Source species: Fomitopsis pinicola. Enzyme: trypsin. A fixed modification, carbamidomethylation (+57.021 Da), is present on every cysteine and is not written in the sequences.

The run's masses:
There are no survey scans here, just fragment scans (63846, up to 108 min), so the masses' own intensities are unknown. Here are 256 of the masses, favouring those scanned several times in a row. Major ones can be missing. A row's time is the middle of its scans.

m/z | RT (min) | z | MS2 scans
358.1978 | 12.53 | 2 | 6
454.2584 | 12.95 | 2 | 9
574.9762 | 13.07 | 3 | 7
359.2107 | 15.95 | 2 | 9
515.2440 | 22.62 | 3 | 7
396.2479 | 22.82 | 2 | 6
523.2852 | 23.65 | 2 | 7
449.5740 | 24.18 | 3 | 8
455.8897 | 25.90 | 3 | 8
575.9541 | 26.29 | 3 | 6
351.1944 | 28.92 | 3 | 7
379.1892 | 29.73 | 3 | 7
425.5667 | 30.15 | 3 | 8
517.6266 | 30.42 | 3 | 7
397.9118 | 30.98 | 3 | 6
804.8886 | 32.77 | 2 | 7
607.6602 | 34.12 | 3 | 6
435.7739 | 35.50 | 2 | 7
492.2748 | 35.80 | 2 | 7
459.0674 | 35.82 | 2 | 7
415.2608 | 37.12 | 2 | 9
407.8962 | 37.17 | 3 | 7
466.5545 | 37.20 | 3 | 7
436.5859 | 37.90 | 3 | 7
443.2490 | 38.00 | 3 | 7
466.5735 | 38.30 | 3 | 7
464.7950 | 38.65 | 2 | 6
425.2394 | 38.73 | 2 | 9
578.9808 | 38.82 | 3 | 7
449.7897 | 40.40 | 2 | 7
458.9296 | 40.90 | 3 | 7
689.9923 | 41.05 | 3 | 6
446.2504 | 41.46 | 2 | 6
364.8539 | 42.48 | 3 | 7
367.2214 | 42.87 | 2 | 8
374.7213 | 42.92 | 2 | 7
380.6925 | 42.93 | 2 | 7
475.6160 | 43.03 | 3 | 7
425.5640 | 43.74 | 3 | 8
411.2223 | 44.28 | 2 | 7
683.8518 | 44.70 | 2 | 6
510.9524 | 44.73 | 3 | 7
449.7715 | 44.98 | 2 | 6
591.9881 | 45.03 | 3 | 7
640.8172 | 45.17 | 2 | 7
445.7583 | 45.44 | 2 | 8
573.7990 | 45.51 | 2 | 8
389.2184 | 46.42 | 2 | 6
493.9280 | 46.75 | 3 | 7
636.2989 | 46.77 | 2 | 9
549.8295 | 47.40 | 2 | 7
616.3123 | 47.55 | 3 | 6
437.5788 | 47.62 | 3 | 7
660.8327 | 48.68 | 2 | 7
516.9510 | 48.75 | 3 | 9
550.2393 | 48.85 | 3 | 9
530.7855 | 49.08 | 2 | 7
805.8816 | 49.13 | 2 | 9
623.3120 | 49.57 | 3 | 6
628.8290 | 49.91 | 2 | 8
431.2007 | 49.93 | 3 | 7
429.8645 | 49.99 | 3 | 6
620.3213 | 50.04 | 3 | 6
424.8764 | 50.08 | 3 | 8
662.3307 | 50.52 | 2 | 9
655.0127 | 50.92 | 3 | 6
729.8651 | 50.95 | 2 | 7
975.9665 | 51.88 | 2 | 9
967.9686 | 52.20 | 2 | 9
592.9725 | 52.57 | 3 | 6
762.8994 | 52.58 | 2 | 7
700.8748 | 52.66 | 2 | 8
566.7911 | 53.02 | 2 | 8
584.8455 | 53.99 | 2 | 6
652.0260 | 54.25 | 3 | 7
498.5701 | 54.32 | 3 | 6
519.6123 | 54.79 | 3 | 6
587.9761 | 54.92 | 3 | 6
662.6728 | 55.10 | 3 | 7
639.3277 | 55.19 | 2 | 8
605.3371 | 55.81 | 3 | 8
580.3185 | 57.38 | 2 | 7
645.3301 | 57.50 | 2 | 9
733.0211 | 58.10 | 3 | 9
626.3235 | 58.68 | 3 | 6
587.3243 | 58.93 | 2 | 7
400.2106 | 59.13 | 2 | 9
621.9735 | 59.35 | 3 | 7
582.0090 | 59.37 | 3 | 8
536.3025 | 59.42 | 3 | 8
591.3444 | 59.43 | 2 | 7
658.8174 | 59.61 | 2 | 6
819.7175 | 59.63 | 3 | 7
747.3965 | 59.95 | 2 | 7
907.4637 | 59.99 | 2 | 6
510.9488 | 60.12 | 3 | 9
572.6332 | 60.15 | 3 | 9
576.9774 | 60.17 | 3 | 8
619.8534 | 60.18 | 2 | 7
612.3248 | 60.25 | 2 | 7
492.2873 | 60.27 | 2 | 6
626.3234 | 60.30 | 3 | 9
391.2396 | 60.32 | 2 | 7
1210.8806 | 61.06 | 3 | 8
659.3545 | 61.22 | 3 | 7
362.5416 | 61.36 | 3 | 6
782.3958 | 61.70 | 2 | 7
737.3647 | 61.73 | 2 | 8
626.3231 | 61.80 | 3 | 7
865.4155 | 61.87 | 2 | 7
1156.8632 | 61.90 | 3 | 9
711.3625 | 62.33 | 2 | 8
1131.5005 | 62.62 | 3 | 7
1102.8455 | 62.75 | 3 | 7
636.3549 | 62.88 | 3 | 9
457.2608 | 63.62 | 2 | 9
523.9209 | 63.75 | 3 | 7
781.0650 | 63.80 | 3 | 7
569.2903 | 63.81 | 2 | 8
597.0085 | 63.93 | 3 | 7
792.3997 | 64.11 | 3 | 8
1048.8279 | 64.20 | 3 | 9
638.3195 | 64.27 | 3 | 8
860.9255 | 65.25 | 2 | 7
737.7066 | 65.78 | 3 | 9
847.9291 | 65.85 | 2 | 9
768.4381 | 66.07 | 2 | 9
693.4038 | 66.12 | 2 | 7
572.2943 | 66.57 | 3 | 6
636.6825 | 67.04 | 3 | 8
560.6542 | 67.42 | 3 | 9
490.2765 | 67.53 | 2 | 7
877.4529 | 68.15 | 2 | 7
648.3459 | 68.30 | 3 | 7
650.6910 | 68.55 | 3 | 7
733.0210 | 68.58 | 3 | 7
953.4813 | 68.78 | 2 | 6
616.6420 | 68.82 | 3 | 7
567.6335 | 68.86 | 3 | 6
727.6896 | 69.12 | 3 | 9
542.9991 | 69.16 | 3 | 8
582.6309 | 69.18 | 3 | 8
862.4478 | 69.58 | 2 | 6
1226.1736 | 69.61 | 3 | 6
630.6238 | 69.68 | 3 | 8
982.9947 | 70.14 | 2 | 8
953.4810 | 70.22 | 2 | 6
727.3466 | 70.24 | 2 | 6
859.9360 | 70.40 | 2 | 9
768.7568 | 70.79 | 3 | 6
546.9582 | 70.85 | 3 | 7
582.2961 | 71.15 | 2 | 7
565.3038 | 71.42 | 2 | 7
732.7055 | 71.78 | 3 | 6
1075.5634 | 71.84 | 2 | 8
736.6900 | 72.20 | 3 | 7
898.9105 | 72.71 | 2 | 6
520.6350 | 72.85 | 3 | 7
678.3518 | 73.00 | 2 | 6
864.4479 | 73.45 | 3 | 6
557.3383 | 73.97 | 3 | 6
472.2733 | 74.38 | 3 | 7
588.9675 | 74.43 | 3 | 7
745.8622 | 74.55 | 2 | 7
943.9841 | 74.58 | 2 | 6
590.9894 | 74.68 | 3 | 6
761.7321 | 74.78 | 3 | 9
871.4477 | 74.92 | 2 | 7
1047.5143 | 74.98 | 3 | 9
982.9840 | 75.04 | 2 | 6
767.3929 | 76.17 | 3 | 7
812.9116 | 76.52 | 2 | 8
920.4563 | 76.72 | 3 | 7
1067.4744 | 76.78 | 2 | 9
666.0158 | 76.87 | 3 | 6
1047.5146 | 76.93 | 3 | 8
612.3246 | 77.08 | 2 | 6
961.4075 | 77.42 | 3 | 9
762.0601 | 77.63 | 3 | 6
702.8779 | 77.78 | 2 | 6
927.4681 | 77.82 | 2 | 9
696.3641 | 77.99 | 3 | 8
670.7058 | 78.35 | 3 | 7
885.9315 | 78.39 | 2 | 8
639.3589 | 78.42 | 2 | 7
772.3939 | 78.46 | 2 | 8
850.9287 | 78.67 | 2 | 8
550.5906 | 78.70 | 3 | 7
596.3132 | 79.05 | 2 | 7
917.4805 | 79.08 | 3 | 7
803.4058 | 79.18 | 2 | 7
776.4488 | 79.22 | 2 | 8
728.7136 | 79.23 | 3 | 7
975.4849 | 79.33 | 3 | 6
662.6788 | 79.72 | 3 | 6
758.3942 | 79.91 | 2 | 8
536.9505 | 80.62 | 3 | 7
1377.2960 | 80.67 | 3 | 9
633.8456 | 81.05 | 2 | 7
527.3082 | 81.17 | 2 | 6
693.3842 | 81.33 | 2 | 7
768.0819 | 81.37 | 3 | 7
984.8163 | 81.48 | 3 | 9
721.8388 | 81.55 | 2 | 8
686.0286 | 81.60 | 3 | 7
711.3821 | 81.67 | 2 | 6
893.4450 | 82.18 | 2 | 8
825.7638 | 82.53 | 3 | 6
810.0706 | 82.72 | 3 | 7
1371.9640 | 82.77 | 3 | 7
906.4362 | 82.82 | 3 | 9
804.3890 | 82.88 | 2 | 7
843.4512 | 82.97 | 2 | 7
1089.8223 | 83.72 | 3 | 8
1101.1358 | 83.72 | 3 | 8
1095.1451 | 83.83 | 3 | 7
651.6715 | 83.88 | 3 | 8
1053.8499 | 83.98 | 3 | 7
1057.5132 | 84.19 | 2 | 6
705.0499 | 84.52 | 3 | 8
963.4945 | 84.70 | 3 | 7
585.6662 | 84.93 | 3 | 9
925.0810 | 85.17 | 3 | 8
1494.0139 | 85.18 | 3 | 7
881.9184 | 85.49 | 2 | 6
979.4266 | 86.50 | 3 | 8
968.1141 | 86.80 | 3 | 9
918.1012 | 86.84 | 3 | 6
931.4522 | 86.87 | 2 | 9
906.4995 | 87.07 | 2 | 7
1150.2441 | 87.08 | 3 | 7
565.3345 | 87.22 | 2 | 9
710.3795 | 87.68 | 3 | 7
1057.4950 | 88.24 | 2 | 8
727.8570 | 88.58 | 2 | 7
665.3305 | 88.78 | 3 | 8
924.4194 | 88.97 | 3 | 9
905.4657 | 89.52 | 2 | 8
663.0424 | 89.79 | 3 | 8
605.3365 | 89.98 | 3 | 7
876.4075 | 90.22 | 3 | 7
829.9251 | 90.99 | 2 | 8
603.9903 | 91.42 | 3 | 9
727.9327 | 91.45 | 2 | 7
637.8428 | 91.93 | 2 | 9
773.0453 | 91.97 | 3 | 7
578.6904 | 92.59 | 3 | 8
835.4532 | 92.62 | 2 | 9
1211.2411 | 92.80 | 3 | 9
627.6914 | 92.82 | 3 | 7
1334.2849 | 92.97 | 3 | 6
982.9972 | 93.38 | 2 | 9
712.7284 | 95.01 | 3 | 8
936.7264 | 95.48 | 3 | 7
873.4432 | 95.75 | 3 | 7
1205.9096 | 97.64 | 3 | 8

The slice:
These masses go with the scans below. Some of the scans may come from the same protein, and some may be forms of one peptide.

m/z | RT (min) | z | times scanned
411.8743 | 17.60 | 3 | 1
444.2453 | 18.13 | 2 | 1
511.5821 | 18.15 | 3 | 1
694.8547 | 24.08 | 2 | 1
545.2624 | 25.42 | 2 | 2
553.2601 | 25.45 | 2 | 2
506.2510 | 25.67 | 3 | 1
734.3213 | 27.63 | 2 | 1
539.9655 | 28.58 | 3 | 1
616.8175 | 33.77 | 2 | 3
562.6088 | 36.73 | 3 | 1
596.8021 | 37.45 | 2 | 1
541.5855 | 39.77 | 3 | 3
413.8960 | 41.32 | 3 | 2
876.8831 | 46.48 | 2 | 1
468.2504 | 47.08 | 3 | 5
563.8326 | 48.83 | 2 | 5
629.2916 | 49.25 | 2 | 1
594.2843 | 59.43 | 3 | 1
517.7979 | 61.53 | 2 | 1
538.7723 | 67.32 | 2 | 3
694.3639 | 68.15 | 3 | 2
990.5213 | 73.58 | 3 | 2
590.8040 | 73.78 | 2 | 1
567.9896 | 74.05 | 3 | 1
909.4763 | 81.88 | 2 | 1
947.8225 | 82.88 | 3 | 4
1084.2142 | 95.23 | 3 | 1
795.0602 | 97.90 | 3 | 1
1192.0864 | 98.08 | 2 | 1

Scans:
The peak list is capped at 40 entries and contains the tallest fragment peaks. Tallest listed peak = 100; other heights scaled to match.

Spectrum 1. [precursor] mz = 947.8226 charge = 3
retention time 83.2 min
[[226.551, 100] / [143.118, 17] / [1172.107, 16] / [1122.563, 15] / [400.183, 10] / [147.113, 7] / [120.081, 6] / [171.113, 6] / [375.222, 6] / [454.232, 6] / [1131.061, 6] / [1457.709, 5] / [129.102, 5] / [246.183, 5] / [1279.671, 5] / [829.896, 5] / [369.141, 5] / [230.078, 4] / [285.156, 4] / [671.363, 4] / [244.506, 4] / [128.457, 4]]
Assigned peaks: y1 +K 147.11, y2 +V 246.18, y3 +E 375.22, y19^2 1122.56, y20^2 +V 1172.11, b2 +GI 171.11, b3 +N 285.16, b4 +D 400.18, y1-18 129.10, a2 143.12
Putative peptide: GINDVVYEQRPIPDISDDEVLVEVK
Certainty: 0.90
From: Enoyl reductase (ER) domain-containing protein (FOMPIDRAFT_1022297, S8FR83, Fomitopsis schrenkii)

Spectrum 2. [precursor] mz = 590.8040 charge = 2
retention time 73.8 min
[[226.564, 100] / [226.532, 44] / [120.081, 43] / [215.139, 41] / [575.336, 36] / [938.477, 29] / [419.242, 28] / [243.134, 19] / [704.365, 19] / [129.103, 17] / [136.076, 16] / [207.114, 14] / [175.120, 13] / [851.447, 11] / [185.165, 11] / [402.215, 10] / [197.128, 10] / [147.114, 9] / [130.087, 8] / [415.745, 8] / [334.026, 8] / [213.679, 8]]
Assigned peaks: y1 +R 175.12, y3 +PF 419.24, y5 +GV 575.34, y6 +E 704.37, y7 +F 851.45, y8 +S 938.48, b2 +EL 243.13, y3-17 402.22, a2 215.14, internal VP 197.13, immonium F 120.08
Putative peptide: ELSFEGVPFR
Certainty: 0.99
From: FACT complex subunit (FOMPIDRAFT_1163429, S8FPE1, Fomitopsis schrenkii)

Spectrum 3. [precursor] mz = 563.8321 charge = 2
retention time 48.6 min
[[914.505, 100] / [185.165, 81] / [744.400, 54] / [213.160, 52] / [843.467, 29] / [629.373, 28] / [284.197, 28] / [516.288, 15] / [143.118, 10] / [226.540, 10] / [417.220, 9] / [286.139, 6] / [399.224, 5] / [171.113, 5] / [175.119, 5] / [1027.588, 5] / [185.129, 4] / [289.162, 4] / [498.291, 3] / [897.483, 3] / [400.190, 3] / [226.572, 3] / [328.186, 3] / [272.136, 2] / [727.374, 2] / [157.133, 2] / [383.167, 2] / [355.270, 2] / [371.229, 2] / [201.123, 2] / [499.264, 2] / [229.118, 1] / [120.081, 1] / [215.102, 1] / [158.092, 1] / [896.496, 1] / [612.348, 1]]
Assigned peaks: y1 +R 175.12, y2 +N 289.16, y3 +Q 417.22, y4 +V 516.29, y5 +I 629.37, y6 +D 744.40, y7 +V 843.47, y8 +A 914.51, y9 +I 1027.59, b2 +VI 213.16, b3 +A 284.20, b5 +VD 498.29, y1-17 158.09, y2-17 272.14, y3-17 400.19, y4-17 499.26, y5-17 612.35, y6-17 727.37, y8-18 896.50, y8-17 897.48, a2 185.17, internal AV-28 143.12, internal IA-28 157.13, internal AV 171.11, internal IA 185.13, internal DI-28 201.12, internal VD 215.10, internal DI 229.12, internal AVD 286.14, internal VDI 328.19, internal IAVD 399.22
Putative peptide: VIAVDIVQNR
Certainty: 0.99
From: Enoyl reductase (ER) domain-containing protein (FOMPIDRAFT_1022297, S8FR83, Fomitopsis schrenkii)

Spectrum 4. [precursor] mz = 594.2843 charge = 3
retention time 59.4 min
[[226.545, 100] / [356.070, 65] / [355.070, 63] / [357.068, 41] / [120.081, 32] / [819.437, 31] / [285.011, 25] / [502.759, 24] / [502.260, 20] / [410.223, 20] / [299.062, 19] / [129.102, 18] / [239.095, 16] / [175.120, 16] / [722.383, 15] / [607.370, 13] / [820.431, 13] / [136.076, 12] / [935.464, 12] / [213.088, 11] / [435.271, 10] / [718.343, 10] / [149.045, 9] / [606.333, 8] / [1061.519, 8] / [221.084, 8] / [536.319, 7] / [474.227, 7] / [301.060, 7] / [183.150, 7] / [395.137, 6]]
Assigned peaks: y1 +R 175.12, y3 +FI 435.27, y4 +T 536.32, y6 +DA 722.38, y7 +P 819.44, y7^2 410.22, b4 474.23, b6 +PF 718.34, immonium F 120.08
Putative peptide: KEDTPFEDPDATFIR
Certainty: 0.99
From: FACT complex subunit (FOMPIDRAFT_1163429, S8FPE1, Fomitopsis schrenkii)

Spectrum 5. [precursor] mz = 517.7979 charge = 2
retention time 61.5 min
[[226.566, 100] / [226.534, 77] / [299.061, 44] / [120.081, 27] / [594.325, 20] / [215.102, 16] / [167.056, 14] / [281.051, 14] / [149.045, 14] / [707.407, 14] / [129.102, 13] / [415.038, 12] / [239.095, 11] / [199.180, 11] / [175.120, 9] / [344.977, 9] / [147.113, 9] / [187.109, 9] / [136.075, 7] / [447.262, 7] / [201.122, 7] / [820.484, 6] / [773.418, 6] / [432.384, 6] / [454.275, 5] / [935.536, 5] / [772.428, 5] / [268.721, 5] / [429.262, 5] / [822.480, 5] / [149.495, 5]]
Assigned peaks: y1 +K 147.11, y4 +SNV 447.26, y5 +F 594.33, y6 +L 707.41, y7 +I 820.48, y8 +D 935.54, b2 +VD 215.10, y1-18 129.10, a2 187.11, immonium F 120.08
Putative peptide: VDILFSNVK
Certainty: 0.99
From: FACT complex subunit (FOMPIDRAFT_1163429, S8FPE1, Fomitopsis schrenkii)

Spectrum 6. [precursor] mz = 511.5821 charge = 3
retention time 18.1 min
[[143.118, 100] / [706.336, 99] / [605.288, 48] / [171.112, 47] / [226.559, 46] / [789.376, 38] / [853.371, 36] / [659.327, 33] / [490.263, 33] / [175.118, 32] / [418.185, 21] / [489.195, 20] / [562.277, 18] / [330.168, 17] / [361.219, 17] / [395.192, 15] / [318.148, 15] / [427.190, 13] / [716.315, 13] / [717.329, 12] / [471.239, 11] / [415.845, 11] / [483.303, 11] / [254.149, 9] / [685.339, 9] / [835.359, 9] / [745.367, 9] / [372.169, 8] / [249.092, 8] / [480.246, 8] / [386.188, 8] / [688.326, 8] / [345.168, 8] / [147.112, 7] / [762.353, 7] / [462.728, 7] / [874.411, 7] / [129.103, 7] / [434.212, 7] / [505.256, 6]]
Assigned peaks: y1 +R 175.12, y3 +VC 434.21, y4 +A 505.26, y5 +G 562.28, y6 +P 659.33, y6^2 330.17, y13^2 717.33, b7 745.37, b8 +E 874.41, y13-64^2 685.34, a2 129.10
Putative peptide: VGDRVAM(+15.99)EPGAVCR
Certainty: 0.99
From: Enoyl reductase (ER) domain-containing protein (FOMPIDRAFT_1022297, S8FR83, Fomitopsis schrenkii)
Probable second peptide in the scan: GLM(+15.99)TDESVR/2 at m/z 512.24, with b2 171.11, b3 318.15, y3 361.22, y4 490.26, y5 605.29, y6 706.34, y7 853.37

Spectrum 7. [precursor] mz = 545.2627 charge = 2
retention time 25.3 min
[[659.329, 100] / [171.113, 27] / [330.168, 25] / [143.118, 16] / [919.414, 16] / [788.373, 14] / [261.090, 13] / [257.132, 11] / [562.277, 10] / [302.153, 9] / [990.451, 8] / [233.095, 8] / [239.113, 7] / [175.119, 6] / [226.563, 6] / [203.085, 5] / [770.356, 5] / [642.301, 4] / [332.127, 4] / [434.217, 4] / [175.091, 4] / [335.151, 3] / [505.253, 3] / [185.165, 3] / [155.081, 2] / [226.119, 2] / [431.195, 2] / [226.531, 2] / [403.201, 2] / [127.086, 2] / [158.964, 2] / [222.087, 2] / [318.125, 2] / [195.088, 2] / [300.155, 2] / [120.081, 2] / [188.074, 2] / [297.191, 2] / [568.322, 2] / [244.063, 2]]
Relative to scan 6, this peptide measures about 443.21 Da lighter. Shared peaks include scan 6's y1, y3, y4, y5, y6 and y6^2. Moved by the same mass: that scan's b7 to 302.15 (b3 here), b8 to 431.20 (b4 here).
Assigned peaks: y1 +R 175.12, y2 +C 335.15, y3 +V 434.22, y4 +A 505.25, y5 +G 562.28, y6 +P 659.33, y6^2 330.17, y7 +E 788.37, y8 +M 919.41, y9 +A 990.45, b2 +VA 171.11, b3 +M 302.15, b4 +E 431.20, y2-17 318.13, y6-17 642.30, y7-18 770.36, a2 143.12, a4 403.20, internal PG-28 127.09, internal PG 155.08, internal AM-28 175.09, internal AM 203.09, internal PGA 226.12, internal ME-28 233.10, internal ME 261.09, internal AME 332.13
Putative peptide: VAMEPGAVCR
Certainty: 0.99
From: Enoyl reductase (ER) domain-containing protein (FOMPIDRAFT_1022297, S8FR83, Fomitopsis schrenkii)

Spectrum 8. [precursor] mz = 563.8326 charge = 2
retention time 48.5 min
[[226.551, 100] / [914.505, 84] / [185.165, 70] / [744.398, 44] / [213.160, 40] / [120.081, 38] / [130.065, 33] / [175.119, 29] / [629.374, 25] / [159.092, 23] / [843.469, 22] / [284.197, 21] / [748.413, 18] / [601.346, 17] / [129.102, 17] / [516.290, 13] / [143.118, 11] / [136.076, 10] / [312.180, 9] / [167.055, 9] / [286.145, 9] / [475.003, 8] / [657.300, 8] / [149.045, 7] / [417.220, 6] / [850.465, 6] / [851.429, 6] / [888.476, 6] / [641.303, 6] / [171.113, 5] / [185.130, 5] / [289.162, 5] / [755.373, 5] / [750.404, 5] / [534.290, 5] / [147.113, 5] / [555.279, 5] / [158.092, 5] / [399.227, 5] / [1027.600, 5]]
Same precursor as scan 3 and at about the same time. The peaks in common include that scan's y1, y2, y3, y4, y5, y6, y7 and y8.
Assigned peaks: y1 +R 175.12, y2 +N 289.16, y3 +Q 417.22, y4 +V 516.29, y5 +I 629.37, y6 +D 744.40, y7 +V 843.47, y8 +A 914.51, b2 +VI 213.16, b3 +A 284.20, y1-17 158.09, a2 185.17, internal AV-28 143.12, internal AV 171.11, internal IA 185.13, internal IAVD 399.23
Putative peptide: VIAVDIVQNR
Certainty: 0.99
From: Enoyl reductase (ER) domain-containing protein (FOMPIDRAFT_1022297, S8FR83, Fomitopsis schrenkii)

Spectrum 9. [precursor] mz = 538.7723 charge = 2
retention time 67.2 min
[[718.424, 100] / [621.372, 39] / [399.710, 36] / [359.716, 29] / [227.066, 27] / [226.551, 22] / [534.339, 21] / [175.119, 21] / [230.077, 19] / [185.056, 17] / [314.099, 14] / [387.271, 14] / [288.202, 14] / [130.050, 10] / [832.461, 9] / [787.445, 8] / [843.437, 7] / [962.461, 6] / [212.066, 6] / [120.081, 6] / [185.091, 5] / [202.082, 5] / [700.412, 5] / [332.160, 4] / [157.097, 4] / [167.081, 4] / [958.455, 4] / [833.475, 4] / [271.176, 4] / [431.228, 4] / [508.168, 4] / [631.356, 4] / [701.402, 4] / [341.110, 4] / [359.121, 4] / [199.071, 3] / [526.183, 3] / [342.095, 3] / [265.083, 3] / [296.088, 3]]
Assigned peaks: y1 +R 175.12, y2 +L 288.20, y3 +V 387.27, y4 +F 534.34, y5 +S 621.37, y6 +P 718.42, y6^2 359.72, y7 +N 832.46, b1 +(+42.01)-S 130.05, b3 +DN 359.12, y2-17 271.18, y6-18 700.41, y6-17 701.40, b2-18 227.07, b3-18 341.11, b3-17 342.10, internal PS-28 157.10, internal PS-18 167.08, internal PS 185.09, internal DN-28 202.08, internal DN 230.08, internal PSF 332.16, internal PSFV 431.23, immonium F 120.08
Putative peptide: (+42.01)-SDNPSFVLR
Certainty: 0.99
From: Enoyl reductase (ER) domain-containing protein (FOMPIDRAFT_1022297, S8FR83, Fomitopsis schrenkii)

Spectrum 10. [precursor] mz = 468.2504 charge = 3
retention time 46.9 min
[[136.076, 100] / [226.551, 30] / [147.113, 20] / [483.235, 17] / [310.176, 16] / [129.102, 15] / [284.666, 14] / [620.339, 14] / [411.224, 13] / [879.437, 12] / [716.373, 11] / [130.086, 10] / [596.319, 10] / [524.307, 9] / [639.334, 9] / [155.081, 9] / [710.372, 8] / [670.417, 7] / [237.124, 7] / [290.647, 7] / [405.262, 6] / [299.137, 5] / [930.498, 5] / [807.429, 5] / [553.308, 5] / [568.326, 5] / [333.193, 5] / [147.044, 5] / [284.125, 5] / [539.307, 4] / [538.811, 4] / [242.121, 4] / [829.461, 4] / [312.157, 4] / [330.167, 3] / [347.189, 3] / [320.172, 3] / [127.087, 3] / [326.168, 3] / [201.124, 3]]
Assigned peaks: y1 +K 147.11, y2 +Y 310.18, y3 +T 411.22, y4 +I 524.31, y5 +D 639.33, y5^2 320.17, y6 +A 710.37, y7 +P 807.43, y9^2 +RI 538.81, y10^2 +Y 620.34, b3 +YYR 483.24, b3^2 242.12, b4 +I 596.32, b5^2 +P 347.19, b7 +AD 879.44, y1-18 129.10, y1-17 130.09, a2 299.14, a4 568.33, internal PAD 284.13, internal DIT-18 312.16, internal DIT 330.17, immonium Y 136.08
Putative peptide: YYRIPADITYK
Certainty: 0.99
From: Enoyl reductase (ER) domain-containing protein (FOMPIDRAFT_1022297, S8FR83, Fomitopsis schrenkii)

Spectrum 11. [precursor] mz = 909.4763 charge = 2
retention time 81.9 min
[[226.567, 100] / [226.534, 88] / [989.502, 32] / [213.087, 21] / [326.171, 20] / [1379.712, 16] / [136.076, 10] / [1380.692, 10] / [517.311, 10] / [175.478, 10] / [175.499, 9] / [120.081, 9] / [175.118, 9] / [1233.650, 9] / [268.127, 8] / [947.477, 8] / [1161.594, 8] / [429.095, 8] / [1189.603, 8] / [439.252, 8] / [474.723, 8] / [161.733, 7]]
Assigned peaks: y1 +R 175.12, y5 517.31, y9 989.50, y11 +AT 1161.59, y13 +FA 1379.71, b2 +PD 213.09, b3 +I 326.17, b4 +I 439.25, immonium F 120.08, immonium Y 136.08
Putative peptide: PDIIFAATPPYDGTLAR
Certainty: 0.90
From: Enoyl reductase (ER) domain-containing protein (FOMPIDRAFT_1022297, S8FR83, Fomitopsis schrenkii)

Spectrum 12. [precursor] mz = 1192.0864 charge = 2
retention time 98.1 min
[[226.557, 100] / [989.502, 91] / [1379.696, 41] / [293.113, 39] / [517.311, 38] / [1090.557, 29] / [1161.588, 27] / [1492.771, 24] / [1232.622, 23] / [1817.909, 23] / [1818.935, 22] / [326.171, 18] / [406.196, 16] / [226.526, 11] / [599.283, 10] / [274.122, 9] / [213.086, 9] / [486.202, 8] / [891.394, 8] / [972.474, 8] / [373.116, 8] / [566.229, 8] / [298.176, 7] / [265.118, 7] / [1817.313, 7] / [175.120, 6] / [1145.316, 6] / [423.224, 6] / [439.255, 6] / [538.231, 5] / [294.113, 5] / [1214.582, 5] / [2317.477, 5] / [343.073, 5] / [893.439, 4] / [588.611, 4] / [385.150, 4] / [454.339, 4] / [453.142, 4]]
Relative to scan 11, this peptide measures about 565.22 Da heavier. Recurring here: scan 11's y1, y5, y9, y11 and y13. Moved by the same mass: scan 11's b3 to 891.39 (b7 here).
Assigned peaks: y1 +R 175.12, y5 517.31, y9 989.50, y10 +T 1090.56, y11 +A 1161.59, y12 +A 1232.62, y13 +F 1379.70, y14 +I 1492.77, b2 +YE 293.11, b3 +L 406.20, b4 +C 566.23, b7 +PDI 891.39, y9-17 972.47, a2 265.12, a4 538.23, internal PD 213.09, internal LC 274.12, internal PDI 326.17, internal CPD 373.12, internal PDII 439.26, internal LCPD 486.20
Putative peptide: YELCPDIIFAATPPYDGTLAR
Certainty: 0.99
From: Enoyl reductase (ER) domain-containing protein (FOMPIDRAFT_1022297, S8FR83, Fomitopsis schrenkii)

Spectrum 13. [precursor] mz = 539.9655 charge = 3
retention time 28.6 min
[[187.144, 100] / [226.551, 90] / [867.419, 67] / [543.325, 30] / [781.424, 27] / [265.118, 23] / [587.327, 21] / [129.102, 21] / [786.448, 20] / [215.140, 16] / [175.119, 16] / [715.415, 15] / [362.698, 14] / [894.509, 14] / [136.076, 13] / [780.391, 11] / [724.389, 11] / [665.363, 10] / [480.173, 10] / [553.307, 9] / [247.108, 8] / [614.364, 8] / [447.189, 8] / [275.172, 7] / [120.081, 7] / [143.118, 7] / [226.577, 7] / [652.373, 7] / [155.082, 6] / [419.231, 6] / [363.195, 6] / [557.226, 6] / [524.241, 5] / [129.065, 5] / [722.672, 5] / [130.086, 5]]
Assigned peaks: y1 +R 175.12, y5 587.33, y6 +H 724.39, y6^2 362.70, y7^2 +I 419.23, b5 553.31, b6 +V 652.37, b7 +E 781.42, b8 +I 894.51
Putative peptide: RLPGEVEIHQNGLR
Certainty: 0.90
From: FACT complex subunit (FOMPIDRAFT_1163429, S8FPE1, Fomitopsis schrenkii)
Probable second peptide in the scan: EYATAPLGTR/2 at m/z 539.78, with y5 543.33, y6 614.36, y7 715.42, y8 786.45

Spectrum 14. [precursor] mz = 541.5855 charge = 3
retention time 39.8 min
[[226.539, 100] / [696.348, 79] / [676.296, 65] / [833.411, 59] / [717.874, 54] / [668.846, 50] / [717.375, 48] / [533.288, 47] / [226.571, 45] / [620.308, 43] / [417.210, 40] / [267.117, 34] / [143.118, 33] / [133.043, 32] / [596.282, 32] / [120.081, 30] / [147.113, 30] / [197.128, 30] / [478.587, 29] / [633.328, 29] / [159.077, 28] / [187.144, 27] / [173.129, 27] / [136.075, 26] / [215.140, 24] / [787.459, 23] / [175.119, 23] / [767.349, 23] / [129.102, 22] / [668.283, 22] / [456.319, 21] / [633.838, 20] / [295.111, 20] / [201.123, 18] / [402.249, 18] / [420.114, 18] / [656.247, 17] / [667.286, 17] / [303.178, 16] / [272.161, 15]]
Assigned peaks: y1 +R 175.12, y3 +AG 303.18, y4 +V 402.25, y5 +M 533.29, y6 +Y 696.35, y7 +H 833.41, y7^2 417.21, y11^2 596.28, y12^2 +C 676.30, b2 +TG 159.08, b3 +I 272.16, y12-18^2 667.29, immonium C(cam) 133.04, immonium Y 136.08
Putative peptide: TGICGSDVHYMVAGR
Certainty: 0.99
From: Enoyl reductase (ER) domain-containing protein (FOMPIDRAFT_1022297, S8FR83, Fomitopsis schrenkii)

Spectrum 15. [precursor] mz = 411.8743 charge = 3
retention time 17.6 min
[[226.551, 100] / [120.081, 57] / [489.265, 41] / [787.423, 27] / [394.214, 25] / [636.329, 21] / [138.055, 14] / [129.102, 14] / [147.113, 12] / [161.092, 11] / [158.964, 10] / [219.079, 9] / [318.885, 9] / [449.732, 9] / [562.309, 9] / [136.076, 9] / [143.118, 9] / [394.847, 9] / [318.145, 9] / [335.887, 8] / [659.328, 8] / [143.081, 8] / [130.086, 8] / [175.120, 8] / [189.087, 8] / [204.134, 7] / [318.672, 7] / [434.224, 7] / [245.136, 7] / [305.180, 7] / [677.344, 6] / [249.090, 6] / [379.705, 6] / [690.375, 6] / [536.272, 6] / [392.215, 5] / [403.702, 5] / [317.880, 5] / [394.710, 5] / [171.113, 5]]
Assigned peaks: y1 +K 147.11, y4 +VCR 562.31, y6 +GA 690.38, y7 +P 787.42, y7^2 394.21, b2 +VA 171.11, b3 +M(+15.99) 318.15, y1-18 129.10, y1-17 130.09, y8-18^2 449.73, a2 143.12
Putative peptide: VAM(+15.99)EPGAVCRK
Certainty: 0.99
From: Enoyl reductase (ER) domain-containing protein (FOMPIDRAFT_1022297, S8FR83, Fomitopsis schrenkii)

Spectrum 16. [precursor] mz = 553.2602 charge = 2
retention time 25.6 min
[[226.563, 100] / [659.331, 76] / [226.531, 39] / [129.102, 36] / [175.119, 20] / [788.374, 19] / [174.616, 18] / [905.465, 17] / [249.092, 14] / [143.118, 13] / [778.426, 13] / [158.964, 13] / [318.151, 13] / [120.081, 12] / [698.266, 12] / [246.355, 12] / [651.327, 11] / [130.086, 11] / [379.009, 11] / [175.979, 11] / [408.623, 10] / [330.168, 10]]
Compared with scan 7, this peptide measures about 16.00 Da heavier. Shared peaks include that scan's y1, y6, y6^2 and y7. Moved by the same mass: that scan's b3 to 318.15.
Assigned peaks: y1 +R 175.12, y6 659.33, y6^2 330.17, y7 +E 788.37, b3 +VAM(+15.99) 318.15, a2 143.12
Putative peptide: VAM(+15.99)EPGAVCR
Certainty: 0.90
From: Enoyl reductase (ER) domain-containing protein (FOMPIDRAFT_1022297, S8FR83, Fomitopsis schrenkii)

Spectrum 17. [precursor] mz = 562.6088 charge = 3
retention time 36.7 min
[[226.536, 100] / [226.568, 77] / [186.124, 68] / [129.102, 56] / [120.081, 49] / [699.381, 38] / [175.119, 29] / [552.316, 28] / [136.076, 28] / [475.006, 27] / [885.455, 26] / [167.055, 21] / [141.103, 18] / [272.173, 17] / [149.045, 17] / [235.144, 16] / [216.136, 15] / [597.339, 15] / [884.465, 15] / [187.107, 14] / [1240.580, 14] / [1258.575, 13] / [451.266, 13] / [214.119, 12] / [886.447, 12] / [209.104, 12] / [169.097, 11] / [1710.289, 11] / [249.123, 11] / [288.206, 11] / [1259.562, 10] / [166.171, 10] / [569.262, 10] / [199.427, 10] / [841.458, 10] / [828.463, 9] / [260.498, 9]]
Assigned peaks: y1 +R 175.12, y2 +L 288.21, y3 +Y 451.27, y4 +T 552.32, y5 +F 699.38, y7 +GE 885.46, b2 +NV 214.12, a2 186.12, immonium F 120.08, immonium Y 136.08
Putative peptide: NVSKNEEGEFTYLR
Certainty: 0.99
From: FACT complex subunit (FOMPIDRAFT_1163429, S8FPE1, Fomitopsis schrenkii)

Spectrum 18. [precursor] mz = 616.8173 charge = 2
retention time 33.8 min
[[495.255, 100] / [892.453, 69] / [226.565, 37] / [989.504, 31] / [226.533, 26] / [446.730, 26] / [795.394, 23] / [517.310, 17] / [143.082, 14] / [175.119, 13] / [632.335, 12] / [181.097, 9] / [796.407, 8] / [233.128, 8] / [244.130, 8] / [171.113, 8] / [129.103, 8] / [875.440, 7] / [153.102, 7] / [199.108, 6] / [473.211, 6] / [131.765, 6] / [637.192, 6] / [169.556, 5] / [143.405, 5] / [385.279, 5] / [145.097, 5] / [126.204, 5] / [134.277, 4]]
Against scan 11, the neutral mass is about 585.32 Da lighter. Shared peaks include that scan's y1, y5 and y9.
Assigned peaks: y1 +R 175.12, y5 517.31, y6 +D 632.34, y7 +Y 795.39, y8 +P 892.45, y8^2 446.73, y9 +P 989.50, y9^2 495.26, b2 +AA 143.08, b3 +T 244.13, internal TP-28 171.11, internal TP-18 181.10, internal TP 199.11
Putative peptide: AATPPYDGTLAR
Certainty: 0.99
From: Enoyl reductase (ER) domain-containing protein (FOMPIDRAFT_1022297, S8FR83, Fomitopsis schrenkii)

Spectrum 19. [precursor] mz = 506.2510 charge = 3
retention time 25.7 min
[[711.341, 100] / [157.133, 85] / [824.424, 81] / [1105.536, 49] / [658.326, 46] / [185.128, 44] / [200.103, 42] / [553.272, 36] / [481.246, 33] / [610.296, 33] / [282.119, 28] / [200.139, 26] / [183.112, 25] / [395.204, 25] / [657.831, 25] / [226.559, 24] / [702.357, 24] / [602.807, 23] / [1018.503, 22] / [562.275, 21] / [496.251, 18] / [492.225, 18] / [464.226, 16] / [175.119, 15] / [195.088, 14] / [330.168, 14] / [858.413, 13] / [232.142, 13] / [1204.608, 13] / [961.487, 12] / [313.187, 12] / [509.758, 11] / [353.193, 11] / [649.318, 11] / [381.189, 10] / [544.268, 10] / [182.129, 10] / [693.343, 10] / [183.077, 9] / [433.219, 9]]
Relative to scan 6, the neutral mass is about 15.99 Da lighter. Recurring here: that scan's y1, y5 and y6^2. Shifted by that mass: that scan's b8 to 858.41.
Assigned peaks: y1 +R 175.12, y5 562.28, y6^2 +P 330.17, b8 858.41
Putative peptide: VGDRVAMEPGAVCR
Certainty: 0.60
Other candidates: none of these (prob. 0.40)
From: Enoyl reductase (ER) domain-containing protein (FOMPIDRAFT_1022297, S8FR83, Fomitopsis schrenkii), if the peptide is right
Probable second peptide in the scan: LAQVSGHLTNTYGR/3 at m/z 506.27, with b2 185.13, y2 232.14, b3 313.19, y3 395.20, y4 496.25, y5 610.30, y6 711.34, y7 824.42, y8 961.49, y9 1018.50, y10 1105.54, y11 1204.61

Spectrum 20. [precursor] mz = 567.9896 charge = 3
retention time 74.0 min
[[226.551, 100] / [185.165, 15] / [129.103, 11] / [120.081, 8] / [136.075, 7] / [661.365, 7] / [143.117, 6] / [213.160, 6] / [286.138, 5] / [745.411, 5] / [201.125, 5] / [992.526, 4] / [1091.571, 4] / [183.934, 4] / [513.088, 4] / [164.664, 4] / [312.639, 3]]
Assigned peaks: y8 992.53, y9 +V 1091.57, y13^2 745.41, b2 +VI 213.16, y1-18 129.10, y2-17 201.13, a2 185.17, internal AVD 286.14, immonium F 120.08
Putative peptide: VIAVDIVQN(+0.98)RLDFAK
Certainty: 0.30
Other candidates: VIAVDIVQ(+0.98)NRLDFAK (prob. 0.25); none of these (prob. 0.45)
Too few site-determining ions to place the modification firmly.
From: Enoyl reductase (ER) domain-containing protein (FOMPIDRAFT_1022297, S8FR83, Fomitopsis schrenkii), if the peptide is right

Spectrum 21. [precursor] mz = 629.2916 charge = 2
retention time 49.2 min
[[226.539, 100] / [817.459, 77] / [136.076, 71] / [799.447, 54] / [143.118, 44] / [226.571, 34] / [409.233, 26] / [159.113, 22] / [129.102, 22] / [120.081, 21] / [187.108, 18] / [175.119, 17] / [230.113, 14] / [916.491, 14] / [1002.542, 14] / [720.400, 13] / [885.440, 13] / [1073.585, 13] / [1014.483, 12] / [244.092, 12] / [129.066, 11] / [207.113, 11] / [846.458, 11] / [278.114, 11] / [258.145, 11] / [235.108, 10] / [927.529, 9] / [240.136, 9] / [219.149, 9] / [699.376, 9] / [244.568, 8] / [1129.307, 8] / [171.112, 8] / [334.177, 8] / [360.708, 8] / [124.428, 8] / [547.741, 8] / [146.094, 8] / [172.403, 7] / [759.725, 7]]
Relative to scan 17, this peptide measures about 428.24 Da lighter. The peaks in common include scan 17's y1, y5 and y7.
Assigned peaks: y1 +R 175.12, y5 699.38, y7 +GE 885.44, y8 +E 1014.48, b2 +NE 244.09, immonium F 120.08, immonium Y 136.08
Putative peptide: NEEGEFTYLR
Certainty: 0.90
From: FACT complex subunit (FOMPIDRAFT_1163429, S8FPE1, Fomitopsis schrenkii)

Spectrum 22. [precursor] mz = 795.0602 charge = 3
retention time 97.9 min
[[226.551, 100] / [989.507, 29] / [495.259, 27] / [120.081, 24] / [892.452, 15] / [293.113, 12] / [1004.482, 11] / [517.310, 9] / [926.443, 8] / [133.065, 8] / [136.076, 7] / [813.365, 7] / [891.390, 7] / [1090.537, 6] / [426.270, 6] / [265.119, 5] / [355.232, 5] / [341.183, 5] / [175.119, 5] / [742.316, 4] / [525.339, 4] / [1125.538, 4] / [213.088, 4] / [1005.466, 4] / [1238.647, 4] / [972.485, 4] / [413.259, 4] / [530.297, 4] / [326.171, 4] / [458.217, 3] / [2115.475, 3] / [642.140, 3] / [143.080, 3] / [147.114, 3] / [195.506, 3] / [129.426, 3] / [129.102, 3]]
The same neutral mass as scan 12, at another charge and at about the same time. Recurring here: that scan's b2, b7, y1, y5 and y9.
Assigned peaks: y1 +R 175.12, y5 517.31, y8 +PYD 892.45, y9 +P 989.51, y9^2 495.26, b2 +YE 293.11, b7 891.39, b8 +I 1004.48, y9-17 972.49, a2 265.12, internal AA 143.08, internal PD 213.09, internal PDI 326.17, internal AATP 341.18, immonium F 120.08, immonium Y 136.08
Putative peptide: YELCPDIIFAATPPYDGTLAR
Certainty: 0.90
From: Enoyl reductase (ER) domain-containing protein (FOMPIDRAFT_1022297, S8FR83, Fomitopsis schrenkii)

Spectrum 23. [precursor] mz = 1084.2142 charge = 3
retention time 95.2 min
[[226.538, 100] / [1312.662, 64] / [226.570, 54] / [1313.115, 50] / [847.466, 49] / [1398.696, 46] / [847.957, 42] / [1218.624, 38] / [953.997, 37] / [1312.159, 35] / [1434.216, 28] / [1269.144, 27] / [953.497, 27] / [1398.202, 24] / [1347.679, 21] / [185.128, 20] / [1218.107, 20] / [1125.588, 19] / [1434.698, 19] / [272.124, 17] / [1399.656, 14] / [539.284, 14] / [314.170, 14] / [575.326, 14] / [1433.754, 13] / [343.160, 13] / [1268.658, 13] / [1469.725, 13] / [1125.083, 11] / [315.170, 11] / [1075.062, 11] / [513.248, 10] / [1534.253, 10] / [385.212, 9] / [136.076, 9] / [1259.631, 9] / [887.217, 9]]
Assigned peaks: y5 575.33, y14^2 847.47, y16^2 +PD 953.50, y19^2 +TLE 1125.08, y21^2 +GE 1218.11, y22^2 +T 1268.66, y23^2 +S 1312.16, y24^2 +A 1347.68, y25^2 +T 1398.20, b2 +IA 185.13, b3 +E 314.17, b4 +A 385.21, y22-18^2 1259.63, b6-18 539.28, internal AEA 272.12, internal AATA 315.17, internal AEAA 343.16, y16^2 isotope 954.00, y19^2 isotope 1125.59, y23^2 isotope 1312.66, y25^2 isotope 1398.70
Putative peptide: IAEAATASTGETLEPDIPFRELSFEGVPFR
Certainty: 0.90
From: FACT complex subunit (FOMPIDRAFT_1163429, S8FPE1, Fomitopsis schrenkii)

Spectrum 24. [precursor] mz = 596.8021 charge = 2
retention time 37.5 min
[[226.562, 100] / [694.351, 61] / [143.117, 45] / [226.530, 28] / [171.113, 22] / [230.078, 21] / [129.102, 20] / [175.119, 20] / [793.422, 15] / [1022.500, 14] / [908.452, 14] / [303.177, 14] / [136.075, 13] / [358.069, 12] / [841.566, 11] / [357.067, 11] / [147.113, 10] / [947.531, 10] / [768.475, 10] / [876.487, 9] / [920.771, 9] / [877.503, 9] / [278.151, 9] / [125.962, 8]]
Assigned peaks: y1 +R 175.12, y2 +Q 303.18, y5 +VYE 694.35, y6 +V 793.42, y7 +D 908.45, y8 +N 1022.50, b2 +GI 171.11, a2 143.12, internal ND 230.08, immonium Y 136.08
Putative peptide: GINDVVYEQR
Certainty: 0.99
From: Enoyl reductase (ER) domain-containing protein (FOMPIDRAFT_1022297, S8FR83, Fomitopsis schrenkii)

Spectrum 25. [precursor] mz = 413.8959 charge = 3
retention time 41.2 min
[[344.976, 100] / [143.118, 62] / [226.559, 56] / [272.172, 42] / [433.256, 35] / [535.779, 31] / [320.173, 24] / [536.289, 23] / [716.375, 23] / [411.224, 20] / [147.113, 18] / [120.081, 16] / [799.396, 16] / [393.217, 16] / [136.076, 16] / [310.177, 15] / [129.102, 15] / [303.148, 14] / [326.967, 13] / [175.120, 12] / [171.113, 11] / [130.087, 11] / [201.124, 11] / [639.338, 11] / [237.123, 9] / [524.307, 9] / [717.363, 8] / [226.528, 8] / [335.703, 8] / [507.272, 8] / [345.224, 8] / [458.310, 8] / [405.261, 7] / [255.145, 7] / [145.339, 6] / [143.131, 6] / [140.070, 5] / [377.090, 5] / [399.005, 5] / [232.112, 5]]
Against scan 10, this peptide measures about 163.06 Da lighter. Shared peaks include scan 10's y1, y2, y3, y4 and y5. Shifted by that mass: scan 10's b3 to 320.17 (b2 here), b4 to 433.26 (b3 here), b7 to 716.38 (b6 here).
Assigned peaks: y1 +K 147.11, y2 +Y 310.18, y3 +T 411.22, y4 +I 524.31, y5 +D 639.34, b2 +YR 320.17, b3 +I 433.26, b6 +PAD 716.38, y1-18 129.10, y1-17 130.09, y3-18 393.22, b2-17 303.15, a3 405.26, immonium Y 136.08
Putative peptide: YRIPADITYK
Certainty: 0.99
From: Enoyl reductase (ER) domain-containing protein (FOMPIDRAFT_1022297, S8FR83, Fomitopsis schrenkii)

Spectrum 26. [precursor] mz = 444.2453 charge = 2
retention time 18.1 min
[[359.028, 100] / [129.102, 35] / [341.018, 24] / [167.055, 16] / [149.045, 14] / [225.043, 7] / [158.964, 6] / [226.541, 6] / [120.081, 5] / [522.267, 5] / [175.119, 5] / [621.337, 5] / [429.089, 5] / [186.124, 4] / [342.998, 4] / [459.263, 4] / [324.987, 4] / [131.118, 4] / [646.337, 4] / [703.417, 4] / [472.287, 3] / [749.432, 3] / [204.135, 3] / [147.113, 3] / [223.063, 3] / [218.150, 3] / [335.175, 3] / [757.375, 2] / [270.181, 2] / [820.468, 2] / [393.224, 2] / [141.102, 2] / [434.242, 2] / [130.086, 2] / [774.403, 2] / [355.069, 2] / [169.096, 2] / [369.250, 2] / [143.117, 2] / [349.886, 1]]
Assigned peaks: y1 +K 147.11, y2 +A 218.15, y6 646.34, y7 +Q 774.40, y1-18 129.10, y1-17 130.09, y7-17 757.38
Putative peptide: LQEEGLAK
Certainty: 0.90
From: FACT complex subunit (FOMPIDRAFT_1163429, S8FPE1, Fomitopsis schrenkii)
Probable second peptide in the scan: TKADPAKVEAFR/3 at m/z 444.91, with y1 175.12, y3 393.22, y4 522.27, y5 621.34, y6 749.43, y7 820.47

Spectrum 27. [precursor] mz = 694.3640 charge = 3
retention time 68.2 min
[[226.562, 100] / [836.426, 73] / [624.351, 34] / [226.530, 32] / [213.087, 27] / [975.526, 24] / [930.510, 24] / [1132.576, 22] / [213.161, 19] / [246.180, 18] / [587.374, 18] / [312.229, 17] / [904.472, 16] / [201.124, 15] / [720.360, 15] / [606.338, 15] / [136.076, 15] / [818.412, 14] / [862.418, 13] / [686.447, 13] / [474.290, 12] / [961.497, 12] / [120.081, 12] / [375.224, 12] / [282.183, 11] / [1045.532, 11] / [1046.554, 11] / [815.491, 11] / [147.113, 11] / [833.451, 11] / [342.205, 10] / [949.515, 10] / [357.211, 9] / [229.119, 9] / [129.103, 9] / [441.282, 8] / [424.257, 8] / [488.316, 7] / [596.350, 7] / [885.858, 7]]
Against scan 1, this peptide measures about 760.38 Da lighter. Shared peaks include that scan's y1, y2 and y3.
Assigned peaks: y1 +K 147.11, y2 +V 246.18, y3 +E 375.22, y4 +V 474.29, y5 +L 587.37, y6 +V 686.45, y7 +E 815.49, y8 +D 930.51, y9 +D 1045.53, y10 +S 1132.58, b5 624.35, b7 +PD 836.43, b8 +I 949.52, y1-18 129.10, y3-18 357.21, y13-18^2 720.36, b5-18 606.34, b7-18 818.41, a5 596.35, internal IS 201.12, internal PD 213.09, internal VL 213.16, internal DI 229.12, internal VLV 312.23, internal EVL 342.21
Putative peptide: EQRPIPDISDDEVLVEVK
Certainty: 0.99
From: Enoyl reductase (ER) domain-containing protein (FOMPIDRAFT_1022297, S8FR83, Fomitopsis schrenkii)

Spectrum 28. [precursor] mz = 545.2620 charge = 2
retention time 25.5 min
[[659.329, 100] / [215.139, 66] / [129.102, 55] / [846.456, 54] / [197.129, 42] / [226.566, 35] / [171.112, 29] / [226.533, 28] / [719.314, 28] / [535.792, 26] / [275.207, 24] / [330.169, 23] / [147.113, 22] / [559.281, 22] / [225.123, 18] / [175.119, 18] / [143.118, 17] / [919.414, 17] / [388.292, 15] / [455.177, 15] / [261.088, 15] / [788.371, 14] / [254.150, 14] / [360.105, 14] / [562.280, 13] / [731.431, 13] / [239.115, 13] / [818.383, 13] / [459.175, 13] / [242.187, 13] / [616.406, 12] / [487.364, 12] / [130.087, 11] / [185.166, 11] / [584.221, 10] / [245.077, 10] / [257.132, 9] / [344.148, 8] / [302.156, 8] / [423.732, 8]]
Same precursor as scan 7 and at about the same time. Shared peaks include scan 7's b2, b3, y1, y5, y6, y6^2, y7 and y8.
Assigned peaks: y1 +R 175.12, y5 562.28, y6 +P 659.33, y6^2 330.17, y7 +E 788.37, y8 +M 919.41, b2 +VA 171.11, b3 +M 302.16, a2 143.12
Putative peptide: VAMEPGAVCR
Certainty: 0.99
From: Enoyl reductase (ER) domain-containing protein (FOMPIDRAFT_1022297, S8FR83, Fomitopsis schrenkii)

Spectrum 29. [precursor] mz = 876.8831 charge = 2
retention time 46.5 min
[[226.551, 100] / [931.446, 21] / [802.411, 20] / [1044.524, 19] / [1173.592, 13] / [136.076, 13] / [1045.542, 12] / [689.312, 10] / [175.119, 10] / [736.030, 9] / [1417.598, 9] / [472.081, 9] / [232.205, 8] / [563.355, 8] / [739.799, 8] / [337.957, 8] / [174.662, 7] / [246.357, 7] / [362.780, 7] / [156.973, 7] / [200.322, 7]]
Assigned peaks: y1 +R 175.12, y5 689.31, y6 +L 802.41, y7 +E 931.45, y8 +L 1044.52, y9 +E 1173.59, immonium Y 136.08
Putative peptide: YGDEDELELEQQER
Certainty: 0.90
From: FACT complex subunit (FOMPIDRAFT_1163429, S8FPE1, Fomitopsis schrenkii)

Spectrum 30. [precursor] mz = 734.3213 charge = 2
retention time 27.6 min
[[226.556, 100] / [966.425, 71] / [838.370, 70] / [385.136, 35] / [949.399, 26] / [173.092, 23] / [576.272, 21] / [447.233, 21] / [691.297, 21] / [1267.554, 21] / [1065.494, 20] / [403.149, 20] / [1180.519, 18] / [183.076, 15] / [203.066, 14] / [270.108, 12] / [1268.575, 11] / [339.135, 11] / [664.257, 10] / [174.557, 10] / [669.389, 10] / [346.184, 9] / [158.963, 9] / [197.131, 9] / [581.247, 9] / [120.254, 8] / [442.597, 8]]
Assigned peaks: y3 +GNR 346.18, y4 +T 447.23, y5 +E 576.27, y6 +D 691.30, y7 +F 838.37, y8 +Q 966.43, y9 +V 1065.49, y10 +D 1180.52, y11 +S 1267.55, b4 403.15, y8-17 949.40, b2-18 183.08, b3-18 270.11, b4-18 385.14, a2 173.09, internal SD 203.07
Putative peptide: EASDVQFDETGNR
Certainty: 0.99
From: FACT complex subunit (FOMPIDRAFT_1163429, S8FPE1, Fomitopsis schrenkii)

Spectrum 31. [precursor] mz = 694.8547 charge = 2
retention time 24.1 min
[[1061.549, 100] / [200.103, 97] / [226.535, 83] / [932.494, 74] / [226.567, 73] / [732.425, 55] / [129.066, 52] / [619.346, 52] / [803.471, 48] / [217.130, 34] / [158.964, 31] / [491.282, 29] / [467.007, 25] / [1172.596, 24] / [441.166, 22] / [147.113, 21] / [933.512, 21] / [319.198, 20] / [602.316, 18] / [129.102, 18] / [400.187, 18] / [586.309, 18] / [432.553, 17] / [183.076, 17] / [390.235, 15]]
Assigned peaks: y1 +K 147.11, y3 +TA 319.20, y4 +A 390.24, y5 +T 491.28, y6 +Q 619.35, y7 +I 732.43, y8 +A 803.47, y9 +E 932.49, y10 +E 1061.55, b2 +GA 129.07, b3 +A 200.10, y1-18 129.10, y6-17 602.32, y11-18^2 586.31
Putative peptide: GAAQEEAIQTATAK
Certainty: 0.99
From: FACT complex subunit (FOMPIDRAFT_1163429, S8FPE1, Fomitopsis schrenkii)

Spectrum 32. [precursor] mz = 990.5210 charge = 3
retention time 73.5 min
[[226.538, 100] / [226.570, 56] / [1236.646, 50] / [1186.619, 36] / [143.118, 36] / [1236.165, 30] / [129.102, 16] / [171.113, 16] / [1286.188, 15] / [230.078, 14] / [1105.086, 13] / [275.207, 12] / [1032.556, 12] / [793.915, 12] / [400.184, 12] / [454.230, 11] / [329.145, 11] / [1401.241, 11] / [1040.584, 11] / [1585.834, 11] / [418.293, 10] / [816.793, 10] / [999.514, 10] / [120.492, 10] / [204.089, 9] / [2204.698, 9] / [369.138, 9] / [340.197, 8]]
Relative to scan 1, this peptide measures about 128.10 Da heavier. Recurring here: scan 1's b2 and b4. Moved by the same mass, divided by the ion's charge: that scan's y1 to 275.21 (y2 here), y19^2 to 1186.62 (y20^2 here), y20^2 to 1236.17 (y21^2 here).
Assigned peaks: y2 +KK 275.21, y14 1585.83, y18^2 1040.58, y19^2 +E 1105.09, y20^2 +Y 1186.62, y21^2 +V 1236.17, b2 +GI 171.11, b4 +ND 400.18, y1-18 129.10, a2 143.12, internal NDV 329.15
Putative peptide: GINDVVYEQRPIPDISDDEVLVEVKK
Certainty: 0.90
From: Enoyl reductase (ER) domain-containing protein (FOMPIDRAFT_1022297, S8FR83, Fomitopsis schrenkii)

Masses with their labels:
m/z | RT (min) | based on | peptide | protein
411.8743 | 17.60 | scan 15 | VAM(+15.99)EPGAVCRK | Enoyl reductase (ER) domain-containing protein (S8FR83)
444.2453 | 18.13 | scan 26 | LQEEGLAK | FACT complex subunit (S8FPE1)
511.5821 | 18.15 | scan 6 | VGDRVAM(+15.99)EPGAVCR | Enoyl reductase (ER) domain-containing protein (S8FR83)
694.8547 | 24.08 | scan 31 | GAAQEEAIQTATAK | FACT complex subunit (S8FPE1)
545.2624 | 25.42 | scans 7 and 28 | VAMEPGAVCR | Enoyl reductase (ER) domain-containing protein (S8FR83)
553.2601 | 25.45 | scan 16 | VAM(+15.99)EPGAVCR | Enoyl reductase (ER) domain-containing protein (S8FR83)
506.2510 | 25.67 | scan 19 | VGDRVAMEPGAVCR (uncertain) | Enoyl reductase (ER) domain-containing protein (S8FR83), if the peptide is right
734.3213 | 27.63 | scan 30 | EASDVQFDETGNR | FACT complex subunit (S8FPE1)
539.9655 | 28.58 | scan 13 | RLPGEVEIHQNGLR | FACT complex subunit (S8FPE1)
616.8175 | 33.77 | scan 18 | AATPPYDGTLAR | Enoyl reductase (ER) domain-containing protein (S8FR83)
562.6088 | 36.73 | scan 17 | NVSKNEEGEFTYLR | FACT complex subunit (S8FPE1)
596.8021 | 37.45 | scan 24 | GINDVVYEQR | Enoyl reductase (ER) domain-containing protein (S8FR83)
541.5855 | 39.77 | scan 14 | TGICGSDVHYMVAGR | Enoyl reductase (ER) domain-containing protein (S8FR83)
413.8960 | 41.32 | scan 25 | YRIPADITYK | Enoyl reductase (ER) domain-containing protein (S8FR83)
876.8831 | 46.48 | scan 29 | YGDEDELELEQQER | FACT complex subunit (S8FPE1)
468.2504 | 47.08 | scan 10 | YYRIPADITYK | Enoyl reductase (ER) domain-containing protein (S8FR83)
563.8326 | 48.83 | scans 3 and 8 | VIAVDIVQNR | Enoyl reductase (ER) domain-containing protein (S8FR83)
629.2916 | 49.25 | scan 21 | NEEGEFTYLR | FACT complex subunit (S8FPE1)
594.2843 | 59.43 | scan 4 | KEDTPFEDPDATFIR | FACT complex subunit (S8FPE1)
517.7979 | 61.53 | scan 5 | VDILFSNVK | FACT complex subunit (S8FPE1)
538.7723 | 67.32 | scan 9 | (+42.01)-SDNPSFVLR | Enoyl reductase (ER) domain-containing protein (S8FR83)
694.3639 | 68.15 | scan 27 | EQRPIPDISDDEVLVEVK | Enoyl reductase (ER) domain-containing protein (S8FR83)
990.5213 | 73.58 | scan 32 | GINDVVYEQRPIPDISDDEVLVEVKK | Enoyl reductase (ER) domain-containing protein (S8FR83)
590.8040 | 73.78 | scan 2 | ELSFEGVPFR | FACT complex subunit (S8FPE1)
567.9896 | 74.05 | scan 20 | VIAVDIVQN(+0.98)RLDFAK (only a guess) | Enoyl reductase (ER) domain-containing protein (S8FR83), if the peptide is right
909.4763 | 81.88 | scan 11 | PDIIFAATPPYDGTLAR | Enoyl reductase (ER) domain-containing protein (S8FR83)
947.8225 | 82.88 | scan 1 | GINDVVYEQRPIPDISDDEVLVEVK | Enoyl reductase (ER) domain-containing protein (S8FR83)
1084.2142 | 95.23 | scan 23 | IAEAATASTGETLEPDIPFRELSFEGVPFR | FACT complex subunit (S8FPE1)
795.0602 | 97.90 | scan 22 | YELCPDIIFAATPPYDGTLAR | Enoyl reductase (ER) domain-containing protein (S8FR83)
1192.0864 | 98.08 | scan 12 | YELCPDIIFAATPPYDGTLAR | Enoyl reductase (ER) domain-containing protein (S8FR83)

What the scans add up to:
- Scans 1, 3, 6, 7, 8, 9, 10, 11, 12, 14, 15, 16, 18, 22, 24, 25, 27, 28 and 32: 15 peptides of Enoyl reductase (ER) domain-containing protein (FOMPIDRAFT_1022297, S8FR83, Fomitopsis schrenkii). These scans cover residues 2-51, 83-97, 106-137 and 196-205 of its 375 residues. Scans 19 and 20 may belong here too.
- Scans 2, 4, 5, 13, 17, 21, 23, 26, 29, 30 and 31: 11 peptides of FACT complex subunit (FOMPIDRAFT_1163429, S8FPE1, Fomitopsis schrenkii). These scans cover residues 490-503, 515-522, 586-599, 612-626, 695-708, 718-726, 764-776, 782-795 and 812-841 of its 1089 residues.